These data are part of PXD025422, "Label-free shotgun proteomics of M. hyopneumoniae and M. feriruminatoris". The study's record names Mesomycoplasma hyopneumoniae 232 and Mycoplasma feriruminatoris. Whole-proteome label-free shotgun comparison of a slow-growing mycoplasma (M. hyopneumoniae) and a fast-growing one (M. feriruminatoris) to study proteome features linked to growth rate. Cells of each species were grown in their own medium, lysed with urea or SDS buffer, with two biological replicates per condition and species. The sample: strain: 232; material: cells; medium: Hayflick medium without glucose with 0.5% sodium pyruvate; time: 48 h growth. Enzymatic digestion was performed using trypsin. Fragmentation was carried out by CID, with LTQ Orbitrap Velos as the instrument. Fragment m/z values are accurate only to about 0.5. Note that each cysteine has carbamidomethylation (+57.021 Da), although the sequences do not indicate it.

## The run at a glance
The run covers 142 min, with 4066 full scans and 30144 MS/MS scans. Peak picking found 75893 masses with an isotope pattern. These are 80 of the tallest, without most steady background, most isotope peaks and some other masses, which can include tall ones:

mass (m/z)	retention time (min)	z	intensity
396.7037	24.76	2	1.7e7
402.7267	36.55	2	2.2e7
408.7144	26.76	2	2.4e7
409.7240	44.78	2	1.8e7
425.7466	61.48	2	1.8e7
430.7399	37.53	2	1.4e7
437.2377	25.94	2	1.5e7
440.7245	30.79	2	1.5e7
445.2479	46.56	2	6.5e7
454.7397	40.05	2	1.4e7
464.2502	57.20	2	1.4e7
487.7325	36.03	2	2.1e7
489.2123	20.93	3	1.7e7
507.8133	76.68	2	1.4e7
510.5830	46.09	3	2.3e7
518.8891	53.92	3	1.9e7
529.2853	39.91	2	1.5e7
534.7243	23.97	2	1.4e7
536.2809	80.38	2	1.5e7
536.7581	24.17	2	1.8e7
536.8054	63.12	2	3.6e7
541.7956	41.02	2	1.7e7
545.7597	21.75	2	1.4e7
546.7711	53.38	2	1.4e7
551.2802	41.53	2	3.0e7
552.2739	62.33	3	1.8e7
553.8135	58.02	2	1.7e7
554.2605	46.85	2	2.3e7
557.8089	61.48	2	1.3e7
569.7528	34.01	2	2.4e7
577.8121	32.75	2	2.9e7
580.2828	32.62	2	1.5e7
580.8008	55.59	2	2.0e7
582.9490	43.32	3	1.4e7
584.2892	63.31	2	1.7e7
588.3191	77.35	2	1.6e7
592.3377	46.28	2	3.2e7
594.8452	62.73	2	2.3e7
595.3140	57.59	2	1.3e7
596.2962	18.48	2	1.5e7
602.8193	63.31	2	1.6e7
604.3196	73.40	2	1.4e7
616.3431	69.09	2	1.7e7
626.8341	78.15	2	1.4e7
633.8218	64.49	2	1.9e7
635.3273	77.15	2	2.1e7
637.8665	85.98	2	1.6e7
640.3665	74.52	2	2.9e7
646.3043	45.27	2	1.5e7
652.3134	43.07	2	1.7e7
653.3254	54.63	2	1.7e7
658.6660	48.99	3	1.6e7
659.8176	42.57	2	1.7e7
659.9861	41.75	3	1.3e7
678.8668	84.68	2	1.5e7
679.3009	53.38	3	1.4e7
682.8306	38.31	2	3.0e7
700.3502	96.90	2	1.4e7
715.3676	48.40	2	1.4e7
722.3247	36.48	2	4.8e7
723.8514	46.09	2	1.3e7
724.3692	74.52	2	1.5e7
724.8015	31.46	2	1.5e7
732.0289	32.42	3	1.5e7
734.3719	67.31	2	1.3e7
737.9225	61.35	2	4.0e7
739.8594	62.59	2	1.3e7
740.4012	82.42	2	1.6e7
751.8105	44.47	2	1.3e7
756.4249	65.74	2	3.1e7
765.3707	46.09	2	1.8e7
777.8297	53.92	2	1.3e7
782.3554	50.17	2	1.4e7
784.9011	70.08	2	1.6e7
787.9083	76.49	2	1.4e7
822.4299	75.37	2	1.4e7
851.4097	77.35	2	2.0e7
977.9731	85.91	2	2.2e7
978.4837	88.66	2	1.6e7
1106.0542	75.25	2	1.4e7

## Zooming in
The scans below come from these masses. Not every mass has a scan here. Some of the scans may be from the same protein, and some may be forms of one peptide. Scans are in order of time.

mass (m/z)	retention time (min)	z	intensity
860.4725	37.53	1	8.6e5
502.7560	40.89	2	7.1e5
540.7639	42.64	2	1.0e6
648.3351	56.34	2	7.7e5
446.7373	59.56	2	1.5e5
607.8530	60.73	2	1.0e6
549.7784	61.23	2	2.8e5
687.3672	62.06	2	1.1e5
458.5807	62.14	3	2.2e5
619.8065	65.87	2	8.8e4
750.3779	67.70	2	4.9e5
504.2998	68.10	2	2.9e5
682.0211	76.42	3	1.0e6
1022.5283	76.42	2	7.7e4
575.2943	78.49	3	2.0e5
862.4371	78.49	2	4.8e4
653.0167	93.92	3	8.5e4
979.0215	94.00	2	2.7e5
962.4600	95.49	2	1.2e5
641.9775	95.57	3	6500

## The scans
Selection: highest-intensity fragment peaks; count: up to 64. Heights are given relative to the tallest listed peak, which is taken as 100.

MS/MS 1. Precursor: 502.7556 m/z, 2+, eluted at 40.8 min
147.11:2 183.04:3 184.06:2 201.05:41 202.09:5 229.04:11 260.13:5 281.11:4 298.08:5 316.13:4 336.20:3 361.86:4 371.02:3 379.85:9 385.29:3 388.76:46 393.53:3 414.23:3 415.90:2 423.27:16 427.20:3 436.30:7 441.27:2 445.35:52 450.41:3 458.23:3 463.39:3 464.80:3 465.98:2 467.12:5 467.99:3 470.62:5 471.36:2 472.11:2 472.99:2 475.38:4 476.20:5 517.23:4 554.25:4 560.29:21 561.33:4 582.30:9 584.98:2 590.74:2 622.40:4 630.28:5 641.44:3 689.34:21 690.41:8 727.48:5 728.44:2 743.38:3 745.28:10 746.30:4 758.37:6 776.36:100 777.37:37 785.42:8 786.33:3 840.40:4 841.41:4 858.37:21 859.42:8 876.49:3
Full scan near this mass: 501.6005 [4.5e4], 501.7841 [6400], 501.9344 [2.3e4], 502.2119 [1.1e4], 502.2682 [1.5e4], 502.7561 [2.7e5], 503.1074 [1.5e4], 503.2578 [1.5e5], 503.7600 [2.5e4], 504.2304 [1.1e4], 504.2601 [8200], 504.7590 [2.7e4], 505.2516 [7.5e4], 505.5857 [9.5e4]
Leading candidate: DLSEHYIK (confidence 99%)
From: 5'-nucleotidase (ushA, Q5ZZQ6, Mesomycoplasma hyopneumoniae)
Peak annotations: 147.11 is y1, 201.05 is a2, 229.04 is b2, 260.13 is y2, 298.08 is b3-H2O, 316.13 is b3, 379.85 is y6-H2O++, 388.76 is y6++, 423.27 is y3, 427.20 is b4-H2O, 445.35 is y7++, 554.25 is a5, 560.29 is y4, 561.33 is y4 13C, 582.30 is b5, 689.34 is y5, 690.41 is y5 13C, 745.28 is b6, 746.30 is b6 13C, 758.37 is y6-H2O, 776.36 is y6, 777.37 is y6 13C, 840.40 is b7-H2O, 858.37 is b7, 859.42 is b7 13C

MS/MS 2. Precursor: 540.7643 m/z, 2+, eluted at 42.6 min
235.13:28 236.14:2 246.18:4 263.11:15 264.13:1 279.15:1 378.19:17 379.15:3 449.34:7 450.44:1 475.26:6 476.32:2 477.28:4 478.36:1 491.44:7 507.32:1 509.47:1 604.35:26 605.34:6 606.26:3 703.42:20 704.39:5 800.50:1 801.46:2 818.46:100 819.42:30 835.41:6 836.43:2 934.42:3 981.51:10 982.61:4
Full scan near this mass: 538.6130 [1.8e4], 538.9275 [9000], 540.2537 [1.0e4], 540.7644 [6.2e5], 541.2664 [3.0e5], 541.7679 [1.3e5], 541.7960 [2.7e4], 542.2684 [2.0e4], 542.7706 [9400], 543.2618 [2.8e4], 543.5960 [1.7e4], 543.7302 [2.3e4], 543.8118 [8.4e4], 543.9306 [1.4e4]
Leading candidate: VYDVENDVK (confidence 99%)
From: 5'-nucleotidase (ushA, Q5ZZQ6, Mesomycoplasma hyopneumoniae)
Peak annotations: 235.13 is a2, 246.18 is y2, 263.11 is b2, 378.19 is b3, 379.15 is b3 13C, 449.34 is a4, 475.26 is y4, 476.32 is y4 13C, 477.28 is b4, 478.36 is b4 13C, 491.44 is y8++, 604.35 is y5, 605.34 is y5 13C, 606.26 is b5, 703.42 is y6, 704.39 is y6 13C, 801.46 is y7-NH3, 818.46 is y7, 819.42 is y7 13C, 835.41 is b7, 836.43 is b7 13C, 934.42 is b8, 981.51 is y8, 982.61 is y8 13C

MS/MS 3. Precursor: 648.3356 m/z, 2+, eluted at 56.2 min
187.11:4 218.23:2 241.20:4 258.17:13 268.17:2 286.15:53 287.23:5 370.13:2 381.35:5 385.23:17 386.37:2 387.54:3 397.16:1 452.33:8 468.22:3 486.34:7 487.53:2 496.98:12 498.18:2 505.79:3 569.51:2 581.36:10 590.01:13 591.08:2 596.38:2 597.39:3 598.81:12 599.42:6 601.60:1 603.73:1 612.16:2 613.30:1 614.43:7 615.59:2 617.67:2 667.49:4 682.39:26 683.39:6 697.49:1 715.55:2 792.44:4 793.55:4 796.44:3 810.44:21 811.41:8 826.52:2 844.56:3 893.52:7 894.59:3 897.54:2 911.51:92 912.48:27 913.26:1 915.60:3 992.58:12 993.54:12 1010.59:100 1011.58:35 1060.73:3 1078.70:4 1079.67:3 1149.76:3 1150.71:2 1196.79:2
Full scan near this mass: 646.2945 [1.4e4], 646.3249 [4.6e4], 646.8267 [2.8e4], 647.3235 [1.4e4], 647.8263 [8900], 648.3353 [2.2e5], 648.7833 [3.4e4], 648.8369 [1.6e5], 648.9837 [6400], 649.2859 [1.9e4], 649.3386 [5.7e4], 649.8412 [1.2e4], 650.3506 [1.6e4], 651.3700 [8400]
Leading candidate: VWVTQTEAYAK (confidence 99%)
From: 5'-nucleotidase (ushA, Q5ZZQ6, Mesomycoplasma hyopneumoniae)
Peak annotations: 218.23 is y2, 258.17 is a2, 268.17 is b2-H2O, 286.15 is b2, 381.35 is y3, 385.23 is b3, 386.37 is b3 13C, 452.33 is y4, 468.22 is b4-H2O, 486.34 is b4, 487.53 is b4 13C, 496.98 is y9-H2O++, 505.79 is y9++, 581.36 is y5, 590.01 is y10-H2O++, 596.38 is b5-H2O, 597.39 is b5-NH3, 598.81 is y10++, 614.43 is b5, 615.59 is b5 13C, 682.39 is y6, 683.39 is y6 13C, 792.44 is y7-H2O, 810.44 is y7, 811.41 is y7 13C, 844.56 is b7, 893.52 is y8-H2O, 894.59 is y8-H2O 13C, 897.54 is b8-H2O, 911.51 is y8, 912.48 is y8 13C, 915.60 is b8, 992.58 is y9-H2O, 1010.59 is y9, 1011.58 is y9 13C, 1078.70 is b9, 1149.76 is b10, 1150.71 is b10 13C

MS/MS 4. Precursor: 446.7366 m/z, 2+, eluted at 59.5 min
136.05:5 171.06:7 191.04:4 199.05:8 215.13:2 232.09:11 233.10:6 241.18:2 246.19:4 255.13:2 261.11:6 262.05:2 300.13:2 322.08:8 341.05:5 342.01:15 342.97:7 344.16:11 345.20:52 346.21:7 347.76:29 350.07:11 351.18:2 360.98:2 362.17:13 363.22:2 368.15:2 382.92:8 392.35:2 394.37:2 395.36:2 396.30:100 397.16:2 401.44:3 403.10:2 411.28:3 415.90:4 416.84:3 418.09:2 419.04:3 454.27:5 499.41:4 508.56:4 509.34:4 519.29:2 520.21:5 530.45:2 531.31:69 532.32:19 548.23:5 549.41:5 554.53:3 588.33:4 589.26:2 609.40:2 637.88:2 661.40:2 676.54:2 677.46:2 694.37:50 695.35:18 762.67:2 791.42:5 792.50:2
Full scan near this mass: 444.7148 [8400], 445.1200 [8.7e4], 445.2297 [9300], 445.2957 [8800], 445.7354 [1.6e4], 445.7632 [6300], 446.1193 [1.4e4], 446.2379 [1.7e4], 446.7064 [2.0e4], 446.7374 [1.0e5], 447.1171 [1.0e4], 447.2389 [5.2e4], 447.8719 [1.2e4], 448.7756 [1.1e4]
Leading candidate: TPYWIGR (confidence 99%)
From: 5'-nucleotidase (ushA, Q5ZZQ6, Mesomycoplasma hyopneumoniae)
Peak annotations: 136.05 is Y immonium, 171.06 is a2, 199.05 is b2, 232.09 is y2, 344.16 is b3-H2O, 345.20 is y3, 347.76 is y5++, 362.17 is b3, 363.22 is b3 13C, 396.30 is y6++, 520.21 is a4, 531.31 is y4, 532.32 is y4 13C, 548.23 is b4, 661.40 is b5, 694.37 is y5, 695.35 is y5 13C, 791.42 is y6, 792.50 is y6 13C

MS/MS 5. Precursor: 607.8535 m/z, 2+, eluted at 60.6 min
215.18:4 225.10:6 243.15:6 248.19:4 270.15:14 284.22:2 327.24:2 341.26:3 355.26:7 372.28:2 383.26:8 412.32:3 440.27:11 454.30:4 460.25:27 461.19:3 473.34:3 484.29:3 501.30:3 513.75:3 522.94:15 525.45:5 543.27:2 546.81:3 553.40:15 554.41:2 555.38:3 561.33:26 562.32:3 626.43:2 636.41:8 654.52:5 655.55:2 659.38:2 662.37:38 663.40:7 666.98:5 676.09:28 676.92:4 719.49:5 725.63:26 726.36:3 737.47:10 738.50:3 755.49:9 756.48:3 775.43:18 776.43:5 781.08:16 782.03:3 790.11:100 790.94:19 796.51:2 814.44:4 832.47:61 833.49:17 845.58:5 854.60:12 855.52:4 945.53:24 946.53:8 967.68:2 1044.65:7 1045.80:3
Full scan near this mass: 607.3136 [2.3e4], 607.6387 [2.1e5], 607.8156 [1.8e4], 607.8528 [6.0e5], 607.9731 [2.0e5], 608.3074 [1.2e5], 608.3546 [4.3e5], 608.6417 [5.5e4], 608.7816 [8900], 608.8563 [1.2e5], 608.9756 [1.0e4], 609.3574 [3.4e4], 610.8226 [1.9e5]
Leading candidate: VAVIGLTTPDTK (confidence 99%)
From: 5'-nucleotidase (ushA, Q5ZZQ6, Mesomycoplasma hyopneumoniae)
Peak annotations: 248.19 is y2, 270.15 is b3, 355.26 is a4, 383.26 is b4, 412.32 is a5, 440.27 is b5, 460.25 is y4, 461.19 is y4 13C, 473.34 is y9++, 522.94 is y10++, 543.27 is y5-H2O, 553.40 is b6, 554.41 is b6 13C, 561.33 is y5, 562.32 is y5 13C, 626.43 is a7, 636.41 is b7-H2O, 654.52 is b7, 655.55 is b7 13C, 662.37 is y6, 663.40 is y6 13C, 737.47 is b8-H2O, 738.50 is b8-H2O 13C, 755.49 is b8, 756.48 is b8 13C, 775.43 is y7, 776.43 is y7 13C, 814.44 is y8-H2O, 832.47 is y8, 833.49 is y8 13C, 945.53 is y9, 946.53 is y9 13C, 967.68 is b10, 1044.65 is y10, 1045.80 is y10 13C

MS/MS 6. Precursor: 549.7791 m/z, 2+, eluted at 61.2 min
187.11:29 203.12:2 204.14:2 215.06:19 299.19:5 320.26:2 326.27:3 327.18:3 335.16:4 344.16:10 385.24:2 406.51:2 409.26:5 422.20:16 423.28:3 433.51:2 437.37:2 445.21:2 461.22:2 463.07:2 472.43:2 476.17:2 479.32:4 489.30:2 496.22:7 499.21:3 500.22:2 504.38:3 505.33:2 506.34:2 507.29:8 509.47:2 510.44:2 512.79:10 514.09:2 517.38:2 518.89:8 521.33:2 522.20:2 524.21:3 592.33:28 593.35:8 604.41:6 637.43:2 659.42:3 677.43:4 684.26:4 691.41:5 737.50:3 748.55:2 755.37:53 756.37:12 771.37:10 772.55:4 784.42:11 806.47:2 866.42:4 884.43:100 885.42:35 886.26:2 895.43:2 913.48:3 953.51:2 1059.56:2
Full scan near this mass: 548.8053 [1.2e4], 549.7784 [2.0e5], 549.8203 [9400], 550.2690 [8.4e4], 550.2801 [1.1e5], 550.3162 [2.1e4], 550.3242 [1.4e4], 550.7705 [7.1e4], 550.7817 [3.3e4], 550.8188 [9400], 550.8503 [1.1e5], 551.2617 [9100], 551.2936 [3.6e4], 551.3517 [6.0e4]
Leading candidate: TLEYGLSMGK (confidence 99%)
From: 5'-nucleotidase (ushA, Q5ZZQ6, Mesomycoplasma hyopneumoniae)
Peak annotations: 187.11 is a2 or y2-NH3, 204.14 is y2, 215.06 is b2, 326.27 is b3-H2O, 335.16 is y3, 344.16 is b3, 422.20 is y4, 423.28 is y4 13C, 479.32 is a4, 499.21 is y9++, 507.29 is b4, 592.33 is y6, 593.35 is y6 13C, 659.42 is b6-H2O, 677.43 is b6, 755.37 is y7, 756.37 is y7 13C, 866.42 is y8-H2O, 884.43 is y8, 885.42 is y8 13C, 895.43 is b8

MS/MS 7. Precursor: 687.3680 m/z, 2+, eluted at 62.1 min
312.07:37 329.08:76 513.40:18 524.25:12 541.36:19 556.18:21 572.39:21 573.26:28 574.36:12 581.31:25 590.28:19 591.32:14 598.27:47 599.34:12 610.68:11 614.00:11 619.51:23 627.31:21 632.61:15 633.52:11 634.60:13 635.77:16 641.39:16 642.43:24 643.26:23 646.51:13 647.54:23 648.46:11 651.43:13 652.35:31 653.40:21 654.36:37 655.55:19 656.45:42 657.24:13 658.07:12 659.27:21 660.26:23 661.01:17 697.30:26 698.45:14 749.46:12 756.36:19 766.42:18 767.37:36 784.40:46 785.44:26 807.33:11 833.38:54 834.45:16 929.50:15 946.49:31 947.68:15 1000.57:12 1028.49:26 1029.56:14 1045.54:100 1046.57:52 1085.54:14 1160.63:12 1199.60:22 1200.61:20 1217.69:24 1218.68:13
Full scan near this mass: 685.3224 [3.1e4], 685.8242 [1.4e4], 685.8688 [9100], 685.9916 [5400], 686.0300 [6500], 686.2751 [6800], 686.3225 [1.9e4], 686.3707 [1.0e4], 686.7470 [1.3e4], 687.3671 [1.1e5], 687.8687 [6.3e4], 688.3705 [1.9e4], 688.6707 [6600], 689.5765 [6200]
Leading candidate: RGDVLGVSPFGNR (confidence 99%)
From: 5'-nucleotidase (ushA, Q5ZZQ6, Mesomycoplasma hyopneumoniae)
Peak annotations: 312.07 is b3-NH3, 329.08 is b3, 524.25 is b5-NH3, 541.36 is b5, 573.26 is y5-NH3, 574.36 is y5-NH3 13C, 581.31 is b6-NH3, 590.28 is y5, 598.27 is b6, 599.34 is b6 13C, 659.27 is y6-H2O, 660.26 is y6-NH3, 697.30 is b7, 698.45 is b7 13C, 756.36 is a8, 766.42 is b8-H2O, 767.37 is b8-NH3, 784.40 is b8, 785.44 is b8 13C, 833.38 is y8, 834.45 is y8 13C, 946.49 is y9, 947.68 is y9 13C, 1000.57 is a10, 1028.49 is b10, 1029.56 is b10 13C, 1045.54 is y10, 1046.57 is y10 13C, 1085.54 is b11, 1160.63 is y11, 1199.60 is b12, 1217.69 is y12, 1218.68 is y12 13C

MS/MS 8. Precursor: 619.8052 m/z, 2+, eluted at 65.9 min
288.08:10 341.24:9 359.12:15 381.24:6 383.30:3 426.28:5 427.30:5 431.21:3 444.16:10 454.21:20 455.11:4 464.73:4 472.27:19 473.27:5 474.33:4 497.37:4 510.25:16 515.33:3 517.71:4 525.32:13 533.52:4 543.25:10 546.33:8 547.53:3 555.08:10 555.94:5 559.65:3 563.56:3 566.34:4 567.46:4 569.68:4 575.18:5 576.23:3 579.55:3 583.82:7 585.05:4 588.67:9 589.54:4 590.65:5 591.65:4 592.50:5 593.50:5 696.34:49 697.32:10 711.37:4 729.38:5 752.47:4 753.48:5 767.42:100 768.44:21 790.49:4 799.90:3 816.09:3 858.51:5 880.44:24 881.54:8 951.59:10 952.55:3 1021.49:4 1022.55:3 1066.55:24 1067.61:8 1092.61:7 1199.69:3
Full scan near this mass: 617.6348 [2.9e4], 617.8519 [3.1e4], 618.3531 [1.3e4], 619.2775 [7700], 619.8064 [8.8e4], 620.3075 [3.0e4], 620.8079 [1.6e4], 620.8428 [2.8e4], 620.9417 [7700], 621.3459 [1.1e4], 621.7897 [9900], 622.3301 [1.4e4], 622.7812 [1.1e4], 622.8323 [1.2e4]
Leading candidate: TADAIAWEYAK (confidence 99%)
From: 5'-nucleotidase (ushA, Q5ZZQ6, Mesomycoplasma hyopneumoniae)
Peak annotations: 288.08 is b3, 341.24 is b4-H2O, 359.12 is b4, 381.24 is y3, 454.21 is b5-H2O, 455.11 is b5-H2O 13C, 472.27 is b5, 473.27 is b5 13C, 510.25 is y4, 515.33 is a6, 525.32 is b6-H2O, 543.25 is b6, 696.34 is y5, 697.32 is y5 13C, 711.37 is b7-H2O, 729.38 is b7, 767.42 is y6, 768.44 is y6 13C, 858.51 is b8, 880.44 is y7, 881.54 is y7 13C, 951.59 is y8, 952.55 is y8 13C, 1021.49 is b9, 1022.55 is b9 13C, 1066.55 is y9, 1067.61 is y9 13C, 1092.61 is b10

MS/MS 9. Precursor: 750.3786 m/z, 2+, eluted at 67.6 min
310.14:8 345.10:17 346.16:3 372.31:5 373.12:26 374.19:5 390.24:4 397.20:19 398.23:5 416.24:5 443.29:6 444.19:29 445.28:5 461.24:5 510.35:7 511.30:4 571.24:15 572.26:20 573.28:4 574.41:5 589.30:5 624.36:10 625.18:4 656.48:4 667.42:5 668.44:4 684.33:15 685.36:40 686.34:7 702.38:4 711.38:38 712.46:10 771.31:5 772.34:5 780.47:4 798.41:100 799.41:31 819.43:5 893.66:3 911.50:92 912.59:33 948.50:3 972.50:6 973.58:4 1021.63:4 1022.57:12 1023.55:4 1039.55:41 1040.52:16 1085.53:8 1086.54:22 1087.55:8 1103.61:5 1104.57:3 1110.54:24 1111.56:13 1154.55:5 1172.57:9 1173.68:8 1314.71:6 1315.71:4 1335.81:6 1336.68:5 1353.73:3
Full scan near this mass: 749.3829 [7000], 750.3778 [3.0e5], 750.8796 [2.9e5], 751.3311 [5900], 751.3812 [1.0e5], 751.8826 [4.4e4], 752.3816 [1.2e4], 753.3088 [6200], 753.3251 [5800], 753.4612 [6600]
Leading candidate: QGGFAQLSSNISYK (confidence 99%)
From: 5'-nucleotidase (ushA, Q5ZZQ6, Mesomycoplasma hyopneumoniae)
Peak annotations: 310.14 is y2, 372.31 is b4-H2O, 373.12 is b4-NH3, 374.19 is b4-NH3 13C, 390.24 is b4, 397.20 is y3, 398.23 is y3 13C, 443.29 is b5-H2O, 444.19 is b5-NH3, 445.28 is b5-NH3 13C, 461.24 is b5, 510.35 is y4, 571.24 is b6-H2O, 572.26 is b6-NH3, 573.28 is b6-NH3 13C, 589.30 is b6, 624.36 is y5, 625.18 is y5 13C, 684.33 is b7-H2O, 685.36 is b7-NH3, 702.38 is b7, 711.38 is y6, 712.46 is y6 13C, 771.31 is b8-H2O, 780.47 is y7-H2O, 798.41 is y7, 799.41 is y7 13C, 911.50 is y8, 912.59 is y8 13C, 972.50 is b10-H2O, 1021.63 is y9-H2O, 1022.57 is y9-NH3, 1023.55 is y9-NH3 13C, 1039.55 is y9, 1040.52 is y9 13C, 1085.53 is b11-H2O, 1086.54 is b11-NH3, 1087.55 is b11-NH3 13C, 1103.61 is b11, 1104.57 is b11 13C, 1110.54 is y10, 1111.56 is y10 13C, 1172.57 is b12-H2O, 1173.68 is b12-H2O 13C, 1314.71 is y12, 1315.71 is y12 13C

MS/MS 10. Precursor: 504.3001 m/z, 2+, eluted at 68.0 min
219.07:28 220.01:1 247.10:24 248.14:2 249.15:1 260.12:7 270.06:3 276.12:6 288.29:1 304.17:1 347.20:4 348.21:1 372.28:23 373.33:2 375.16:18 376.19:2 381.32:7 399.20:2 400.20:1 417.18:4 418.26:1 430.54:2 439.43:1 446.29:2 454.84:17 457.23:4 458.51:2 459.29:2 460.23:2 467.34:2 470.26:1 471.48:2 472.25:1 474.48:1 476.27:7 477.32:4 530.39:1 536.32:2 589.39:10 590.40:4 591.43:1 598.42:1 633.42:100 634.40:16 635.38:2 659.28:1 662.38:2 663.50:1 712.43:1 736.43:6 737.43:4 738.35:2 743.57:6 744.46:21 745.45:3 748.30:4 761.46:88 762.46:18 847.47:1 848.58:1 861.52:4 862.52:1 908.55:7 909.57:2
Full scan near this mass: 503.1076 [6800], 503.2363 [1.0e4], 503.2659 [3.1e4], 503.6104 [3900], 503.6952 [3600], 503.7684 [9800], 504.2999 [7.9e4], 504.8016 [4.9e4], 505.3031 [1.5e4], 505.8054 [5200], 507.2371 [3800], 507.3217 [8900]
Leading candidate: VFQPYIIK (confidence 99%)
From: 5'-nucleotidase (ushA, Q5ZZQ6, Mesomycoplasma hyopneumoniae)
Peak annotations: 219.07 is a2, 247.10 is b2, 260.12 is y2, 347.20 is a3, 375.16 is b3, 376.19 is b3 13C, 381.32 is y6++, 454.84 is y7++, 633.42 is y5, 634.40 is y5 13C, 744.46 is y6-NH3, 745.45 is y6-NH3 13C, 748.30 is b6, 761.46 is y6, 762.46 is y6 13C, 861.52 is b7, 862.52 is b7 13C, 908.55 is y7, 909.57 is y7 13C

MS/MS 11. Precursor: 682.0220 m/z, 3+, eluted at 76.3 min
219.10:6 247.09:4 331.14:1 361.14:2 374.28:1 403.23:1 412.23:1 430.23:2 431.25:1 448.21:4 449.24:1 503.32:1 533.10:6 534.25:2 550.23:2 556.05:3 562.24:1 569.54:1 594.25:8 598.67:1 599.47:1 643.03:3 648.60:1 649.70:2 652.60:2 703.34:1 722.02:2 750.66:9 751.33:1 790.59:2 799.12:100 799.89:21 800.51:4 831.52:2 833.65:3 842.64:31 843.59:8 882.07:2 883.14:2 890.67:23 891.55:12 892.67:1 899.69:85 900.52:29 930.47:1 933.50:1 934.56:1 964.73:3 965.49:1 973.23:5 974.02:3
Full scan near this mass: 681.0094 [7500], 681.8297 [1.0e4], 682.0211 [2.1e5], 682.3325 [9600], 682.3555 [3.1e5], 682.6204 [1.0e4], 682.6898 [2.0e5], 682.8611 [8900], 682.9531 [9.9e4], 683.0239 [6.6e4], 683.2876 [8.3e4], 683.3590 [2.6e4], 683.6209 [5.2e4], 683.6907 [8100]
Leading candidate: VFNSPGVFEHVQSIEINK (confidence 99%)
From: 5'-nucleotidase (ushA, Q5ZZQ6, Mesomycoplasma hyopneumoniae)
Peak annotations: 219.10 is a2, 247.09 is b2, 430.23 is b4-H2O, 448.21 is b4, 449.24 is b4 13C, 533.10 is y14+++, 722.02 is y12++, 750.66 is y13++, 799.12 is y14++, 831.52 is y7, 833.65 is y15-H2O++, 842.64 is y15++, 890.67 is y16-H2O++, 899.69 is y16++, 973.23 is y17++

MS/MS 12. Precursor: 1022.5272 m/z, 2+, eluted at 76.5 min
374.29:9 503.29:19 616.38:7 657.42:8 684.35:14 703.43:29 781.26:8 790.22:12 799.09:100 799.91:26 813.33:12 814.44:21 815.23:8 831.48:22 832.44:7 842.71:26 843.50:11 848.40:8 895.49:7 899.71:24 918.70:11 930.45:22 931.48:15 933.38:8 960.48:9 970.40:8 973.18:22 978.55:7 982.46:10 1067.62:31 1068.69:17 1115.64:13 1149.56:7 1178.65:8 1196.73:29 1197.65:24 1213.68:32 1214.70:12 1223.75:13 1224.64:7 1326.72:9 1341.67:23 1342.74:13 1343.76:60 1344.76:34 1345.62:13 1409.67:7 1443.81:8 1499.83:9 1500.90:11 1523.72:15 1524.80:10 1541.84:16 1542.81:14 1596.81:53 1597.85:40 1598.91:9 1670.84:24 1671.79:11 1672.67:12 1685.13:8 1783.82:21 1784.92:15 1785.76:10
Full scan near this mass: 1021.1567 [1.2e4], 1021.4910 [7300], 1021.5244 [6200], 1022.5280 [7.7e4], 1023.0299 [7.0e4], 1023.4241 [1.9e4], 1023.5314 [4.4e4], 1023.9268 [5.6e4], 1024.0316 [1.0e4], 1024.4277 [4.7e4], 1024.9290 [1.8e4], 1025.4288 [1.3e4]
Same neutral mass as scan 11, at another charge and at about the same time. The peaks in common include that scan's y7, y14++, y15++, y16++ and y17++.
Leading candidate: VFNSPGVFEHVQSIEINK (confidence 99%)
From: 5'-nucleotidase (ushA, Q5ZZQ6, Mesomycoplasma hyopneumoniae)
Peak annotations: 374.29 is y3, 503.29 is y4, 616.38 is y5, 684.35 is b7-NH3, 703.43 is y6, 799.09 is y14++, 814.44 is y7-NH3, 831.48 is y7, 832.44 is y7 13C, 842.71 is y15++, 848.40 is b8, 899.71 is y16++, 930.45 is y8, 931.48 is y8 13C, 960.48 is b9-NH3, 973.18 is y17++, 1067.62 is y9, 1068.69 is y9 13C, 1178.65 is y10-H2O, 1196.73 is y10, 1197.65 is y10 13C, 1213.68 is b11, 1214.70 is b11 13C, 1326.72 is y11-NH3, 1341.67 is b12, 1342.74 is b12 13C, 1343.76 is y11, 1344.76 is y11 13C, 1499.83 is y13, 1523.72 is b14-H2O, 1541.84 is b14, 1542.81 is b14 13C, 1596.81 is y14, 1597.85 is y14 13C, 1670.84 is b15, 1671.79 is b15 13C, 1783.82 is b16, 1784.92 is b16 13C

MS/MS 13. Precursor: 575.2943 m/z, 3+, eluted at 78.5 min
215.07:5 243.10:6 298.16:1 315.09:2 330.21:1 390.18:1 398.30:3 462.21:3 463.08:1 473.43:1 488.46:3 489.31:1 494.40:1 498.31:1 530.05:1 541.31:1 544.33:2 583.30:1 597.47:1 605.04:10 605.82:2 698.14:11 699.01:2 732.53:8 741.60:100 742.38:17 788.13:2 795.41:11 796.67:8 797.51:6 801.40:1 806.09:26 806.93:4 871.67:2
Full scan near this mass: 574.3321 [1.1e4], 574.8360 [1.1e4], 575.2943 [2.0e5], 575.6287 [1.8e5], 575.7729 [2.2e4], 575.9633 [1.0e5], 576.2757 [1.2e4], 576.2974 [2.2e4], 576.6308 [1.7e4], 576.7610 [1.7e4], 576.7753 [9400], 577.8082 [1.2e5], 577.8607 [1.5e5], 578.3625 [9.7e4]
Leading candidate: IESWVWKPDTTSFK (confidence 99%)
From: 5'-nucleotidase (ushA, Q5ZZQ6, Mesomycoplasma hyopneumoniae)
Peak annotations: 215.07 is a2, 243.10 is b2, 398.30 is y7++, 462.21 is y8++, 605.04 is y10++, 698.14 is y11++ or y6, 732.53 is y12-H2O++, 741.60 is y12++, 795.41 is y7, 806.09 is y13++

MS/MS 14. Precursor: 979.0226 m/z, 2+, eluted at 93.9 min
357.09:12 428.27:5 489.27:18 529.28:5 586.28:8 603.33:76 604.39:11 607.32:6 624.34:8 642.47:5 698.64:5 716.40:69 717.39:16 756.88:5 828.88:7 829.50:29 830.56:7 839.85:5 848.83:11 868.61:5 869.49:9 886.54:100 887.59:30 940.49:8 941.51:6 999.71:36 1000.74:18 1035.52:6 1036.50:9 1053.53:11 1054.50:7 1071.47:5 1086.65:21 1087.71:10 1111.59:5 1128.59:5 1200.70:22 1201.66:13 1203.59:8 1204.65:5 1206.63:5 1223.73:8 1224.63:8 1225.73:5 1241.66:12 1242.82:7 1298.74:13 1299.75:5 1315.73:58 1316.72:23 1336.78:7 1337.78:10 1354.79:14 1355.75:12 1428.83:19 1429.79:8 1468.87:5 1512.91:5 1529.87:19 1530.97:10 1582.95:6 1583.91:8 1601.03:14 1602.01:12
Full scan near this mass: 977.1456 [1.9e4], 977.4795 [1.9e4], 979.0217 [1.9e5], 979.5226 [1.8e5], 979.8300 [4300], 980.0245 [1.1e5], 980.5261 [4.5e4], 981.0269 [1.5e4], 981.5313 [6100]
Leading candidate: NEIATLDNSLGLINGGSLR (confidence 99%)
From: 5'-nucleotidase (ushA, Q5ZZQ6, Mesomycoplasma hyopneumoniae)
Peak annotations: 357.09 is b3, 428.27 is b4, 489.27 is y5, 529.28 is b5, 586.28 is y6-NH3, 603.33 is y6, 604.39 is y6 13C, 624.34 is b6-H2O, 642.47 is b6, 716.40 is y7, 717.39 is y7 13C, 829.50 is y8, 830.56 is y8 13C, 868.61 is y9-H2O, 869.49 is y9-NH3, 886.54 is y9, 887.59 is y9 13C, 940.49 is b9-H2O, 999.71 is y10, 1000.74 is y10 13C, 1053.53 is b10-H2O, 1071.47 is b10, 1086.65 is y11, 1087.71 is y11 13C, 1111.59 is b11-NH3, 1128.59 is b11, 1200.70 is y12, 1201.66 is y12 13C, 1223.73 is b12-H2O, 1224.63 is b12-NH3, 1225.73 is b12-NH3 13C, 1241.66 is b12, 1242.82 is b12 13C, 1298.74 is y13-NH3, 1299.75 is y13-NH3 13C, 1315.73 is y13, 1316.72 is y13 13C, 1336.78 is b13-H2O, 1337.78 is b13-NH3, 1354.79 is b13, 1355.75 is b13 13C, 1428.83 is y14, 1429.79 is y14 13C, 1468.87 is b14, 1512.91 is y15-NH3, 1529.87 is y15, 1530.97 is y15 13C, 1583.91 is y16-NH3, 1601.03 is y16, 1602.01 is y16 13C

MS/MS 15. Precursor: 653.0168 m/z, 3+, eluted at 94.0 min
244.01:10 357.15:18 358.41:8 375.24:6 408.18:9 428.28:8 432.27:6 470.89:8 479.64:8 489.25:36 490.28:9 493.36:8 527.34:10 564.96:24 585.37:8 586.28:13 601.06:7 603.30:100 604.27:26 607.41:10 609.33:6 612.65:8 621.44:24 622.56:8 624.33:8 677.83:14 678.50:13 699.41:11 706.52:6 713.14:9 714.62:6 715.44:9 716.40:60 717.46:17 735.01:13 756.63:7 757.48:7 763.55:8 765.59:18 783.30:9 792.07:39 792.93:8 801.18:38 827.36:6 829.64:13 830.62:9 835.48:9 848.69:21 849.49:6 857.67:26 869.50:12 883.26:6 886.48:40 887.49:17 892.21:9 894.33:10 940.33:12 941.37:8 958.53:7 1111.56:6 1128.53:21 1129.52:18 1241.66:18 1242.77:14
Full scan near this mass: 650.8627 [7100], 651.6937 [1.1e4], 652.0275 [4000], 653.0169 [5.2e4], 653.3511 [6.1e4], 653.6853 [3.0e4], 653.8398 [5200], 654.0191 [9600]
The same neutral mass as scan 14, at another charge and at about the same time. Shared peaks include scan 14's b3, b4, b11, b12, y5, y6, y7 and y9.
Leading candidate: NEIATLDNSLGLINGGSLR (confidence 99%)
From: 5'-nucleotidase (ushA, Q5ZZQ6, Mesomycoplasma hyopneumoniae)
Peak annotations: 244.01 is b2, 357.15 is b3, 375.24 is y3, 428.28 is b4, 432.27 is y4, 470.89 is b9-H2O++, 479.64 is b9++, 489.25 is y5, 490.28 is y5 13C, 527.34 is b10-H2O++, 564.96 is b11++, 585.37 is y6-H2O, 586.28 is y6-NH3, 601.06 is y12++, 603.30 is y6, 604.27 is y6 13C, 621.44 is b12++, 624.33 is b6-H2O, 677.83 is b13++, 699.41 is y7-NH3, 716.40 is y7, 717.46 is y7 13C, 735.01 is b14++, 756.63 is y15-H2O++, 757.48 is b7, 763.55 is b15++, 765.59 is y15++, 792.07 is b16++, 801.18 is y16++, 835.48 is b17++, 857.67 is y17++, 869.50 is y9-NH3, 886.48 is y9, 887.49 is y9 13C, 892.21 is b18++, 958.53 is b9, 1111.56 is b11-NH3, 1128.53 is b11, 1129.52 is b11 13C, 1241.66 is b12, 1242.77 is b12 13C

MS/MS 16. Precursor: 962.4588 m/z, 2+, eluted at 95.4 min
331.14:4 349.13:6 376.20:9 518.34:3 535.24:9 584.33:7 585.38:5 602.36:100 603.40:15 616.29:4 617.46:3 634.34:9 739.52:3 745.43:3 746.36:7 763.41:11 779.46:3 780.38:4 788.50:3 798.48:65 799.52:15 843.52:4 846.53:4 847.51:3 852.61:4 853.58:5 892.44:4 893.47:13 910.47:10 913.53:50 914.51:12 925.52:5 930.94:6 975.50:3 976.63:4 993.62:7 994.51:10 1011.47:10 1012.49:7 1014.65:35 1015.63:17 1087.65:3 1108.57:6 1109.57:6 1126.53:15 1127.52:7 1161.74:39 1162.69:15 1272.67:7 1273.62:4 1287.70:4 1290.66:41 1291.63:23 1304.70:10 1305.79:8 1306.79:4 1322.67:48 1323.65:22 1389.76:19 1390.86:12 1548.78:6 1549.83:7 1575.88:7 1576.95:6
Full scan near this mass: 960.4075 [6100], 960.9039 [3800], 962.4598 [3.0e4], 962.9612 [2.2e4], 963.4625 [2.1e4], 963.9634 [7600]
Leading candidate: NSFWVEFTDPVPETQK (confidence 99%)
From: 5'-nucleotidase (ushA, Q5ZZQ6, Mesomycoplasma hyopneumoniae)
Peak annotations: 331.14 is b3-H2O, 349.13 is b3, 376.20 is y3, 518.34 is b4-NH3, 535.24 is b4, 584.33 is y5-H2O, 602.36 is y5, 603.40 is y5 13C, 616.29 is b5-H2O, 634.34 is b5, 745.43 is b6-H2O, 746.36 is b6-NH3, 763.41 is b6, 779.46 is y13-H2O++, 780.38 is y7-H2O, 788.50 is y13++, 798.48 is y7, 799.52 is y7 13C, 892.44 is b7-H2O, 893.47 is b7-NH3, 910.47 is b7, 913.53 is y8, 914.51 is y8 13C, 993.62 is b8-H2O, 994.51 is b8-NH3, 1011.47 is b8, 1012.49 is b8 13C, 1014.65 is y9, 1015.63 is y9 13C, 1108.57 is b9-H2O, 1126.53 is b9, 1127.52 is b9 13C, 1161.74 is y10, 1162.69 is y10 13C, 1272.67 is y11-H2O, 1290.66 is y11, 1291.63 is y11 13C, 1304.70 is b11-H2O, 1305.79 is b11-H2O 13C, 1322.67 is b11, 1323.65 is b11 13C, 1389.76 is y12, 1390.86 is y12 13C, 1548.78 is b13, 1549.83 is b13 13C, 1575.88 is y13, 1576.95 is y13 13C

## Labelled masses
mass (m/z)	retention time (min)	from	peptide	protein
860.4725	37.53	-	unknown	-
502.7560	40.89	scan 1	DLSEHYIK	ushA
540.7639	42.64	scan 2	VYDVENDVK	ushA
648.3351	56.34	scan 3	VWVTQTEAYAK	ushA
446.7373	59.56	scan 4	TPYWIGR	ushA
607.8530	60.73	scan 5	VAVIGLTTPDTK	ushA
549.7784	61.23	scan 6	TLEYGLSMGK	ushA
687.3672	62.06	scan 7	RGDVLGVSPFGNR	ushA
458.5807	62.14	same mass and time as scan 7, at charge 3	RGDVLGVSPFGNR	ushA
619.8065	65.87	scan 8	TADAIAWEYAK	ushA
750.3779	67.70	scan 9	QGGFAQLSSNISYK	ushA
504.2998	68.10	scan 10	VFQPYIIK	ushA
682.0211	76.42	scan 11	VFNSPGVFEHVQSIEINK	ushA
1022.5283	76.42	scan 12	VFNSPGVFEHVQSIEINK	ushA
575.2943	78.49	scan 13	IESWVWKPDTTSFK	ushA
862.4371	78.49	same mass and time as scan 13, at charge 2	IESWVWKPDTTSFK	ushA
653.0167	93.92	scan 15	NEIATLDNSLGLINGGSLR	ushA
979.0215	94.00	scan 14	NEIATLDNSLGLINGGSLR	ushA
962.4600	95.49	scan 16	NSFWVEFTDPVPETQK	ushA
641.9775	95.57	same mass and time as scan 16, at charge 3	NSFWVEFTDPVPETQK	ushA

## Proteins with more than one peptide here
- Scans 1, 2, 3, 4, 5, 6, 7, 8, 9, 10, 11, 12, 13, 14, 15 and 16: 14 peptides of 5'-nucleotidase (ushA, Q5ZZQ6, Mesomycoplasma hyopneumoniae). These scans cover residues 273-280, 288-299, 306-321, 387-397, 432-439, 444-477, 487-497, 508-526, 536-548, 562-585 and 598-611 of its 714 residues.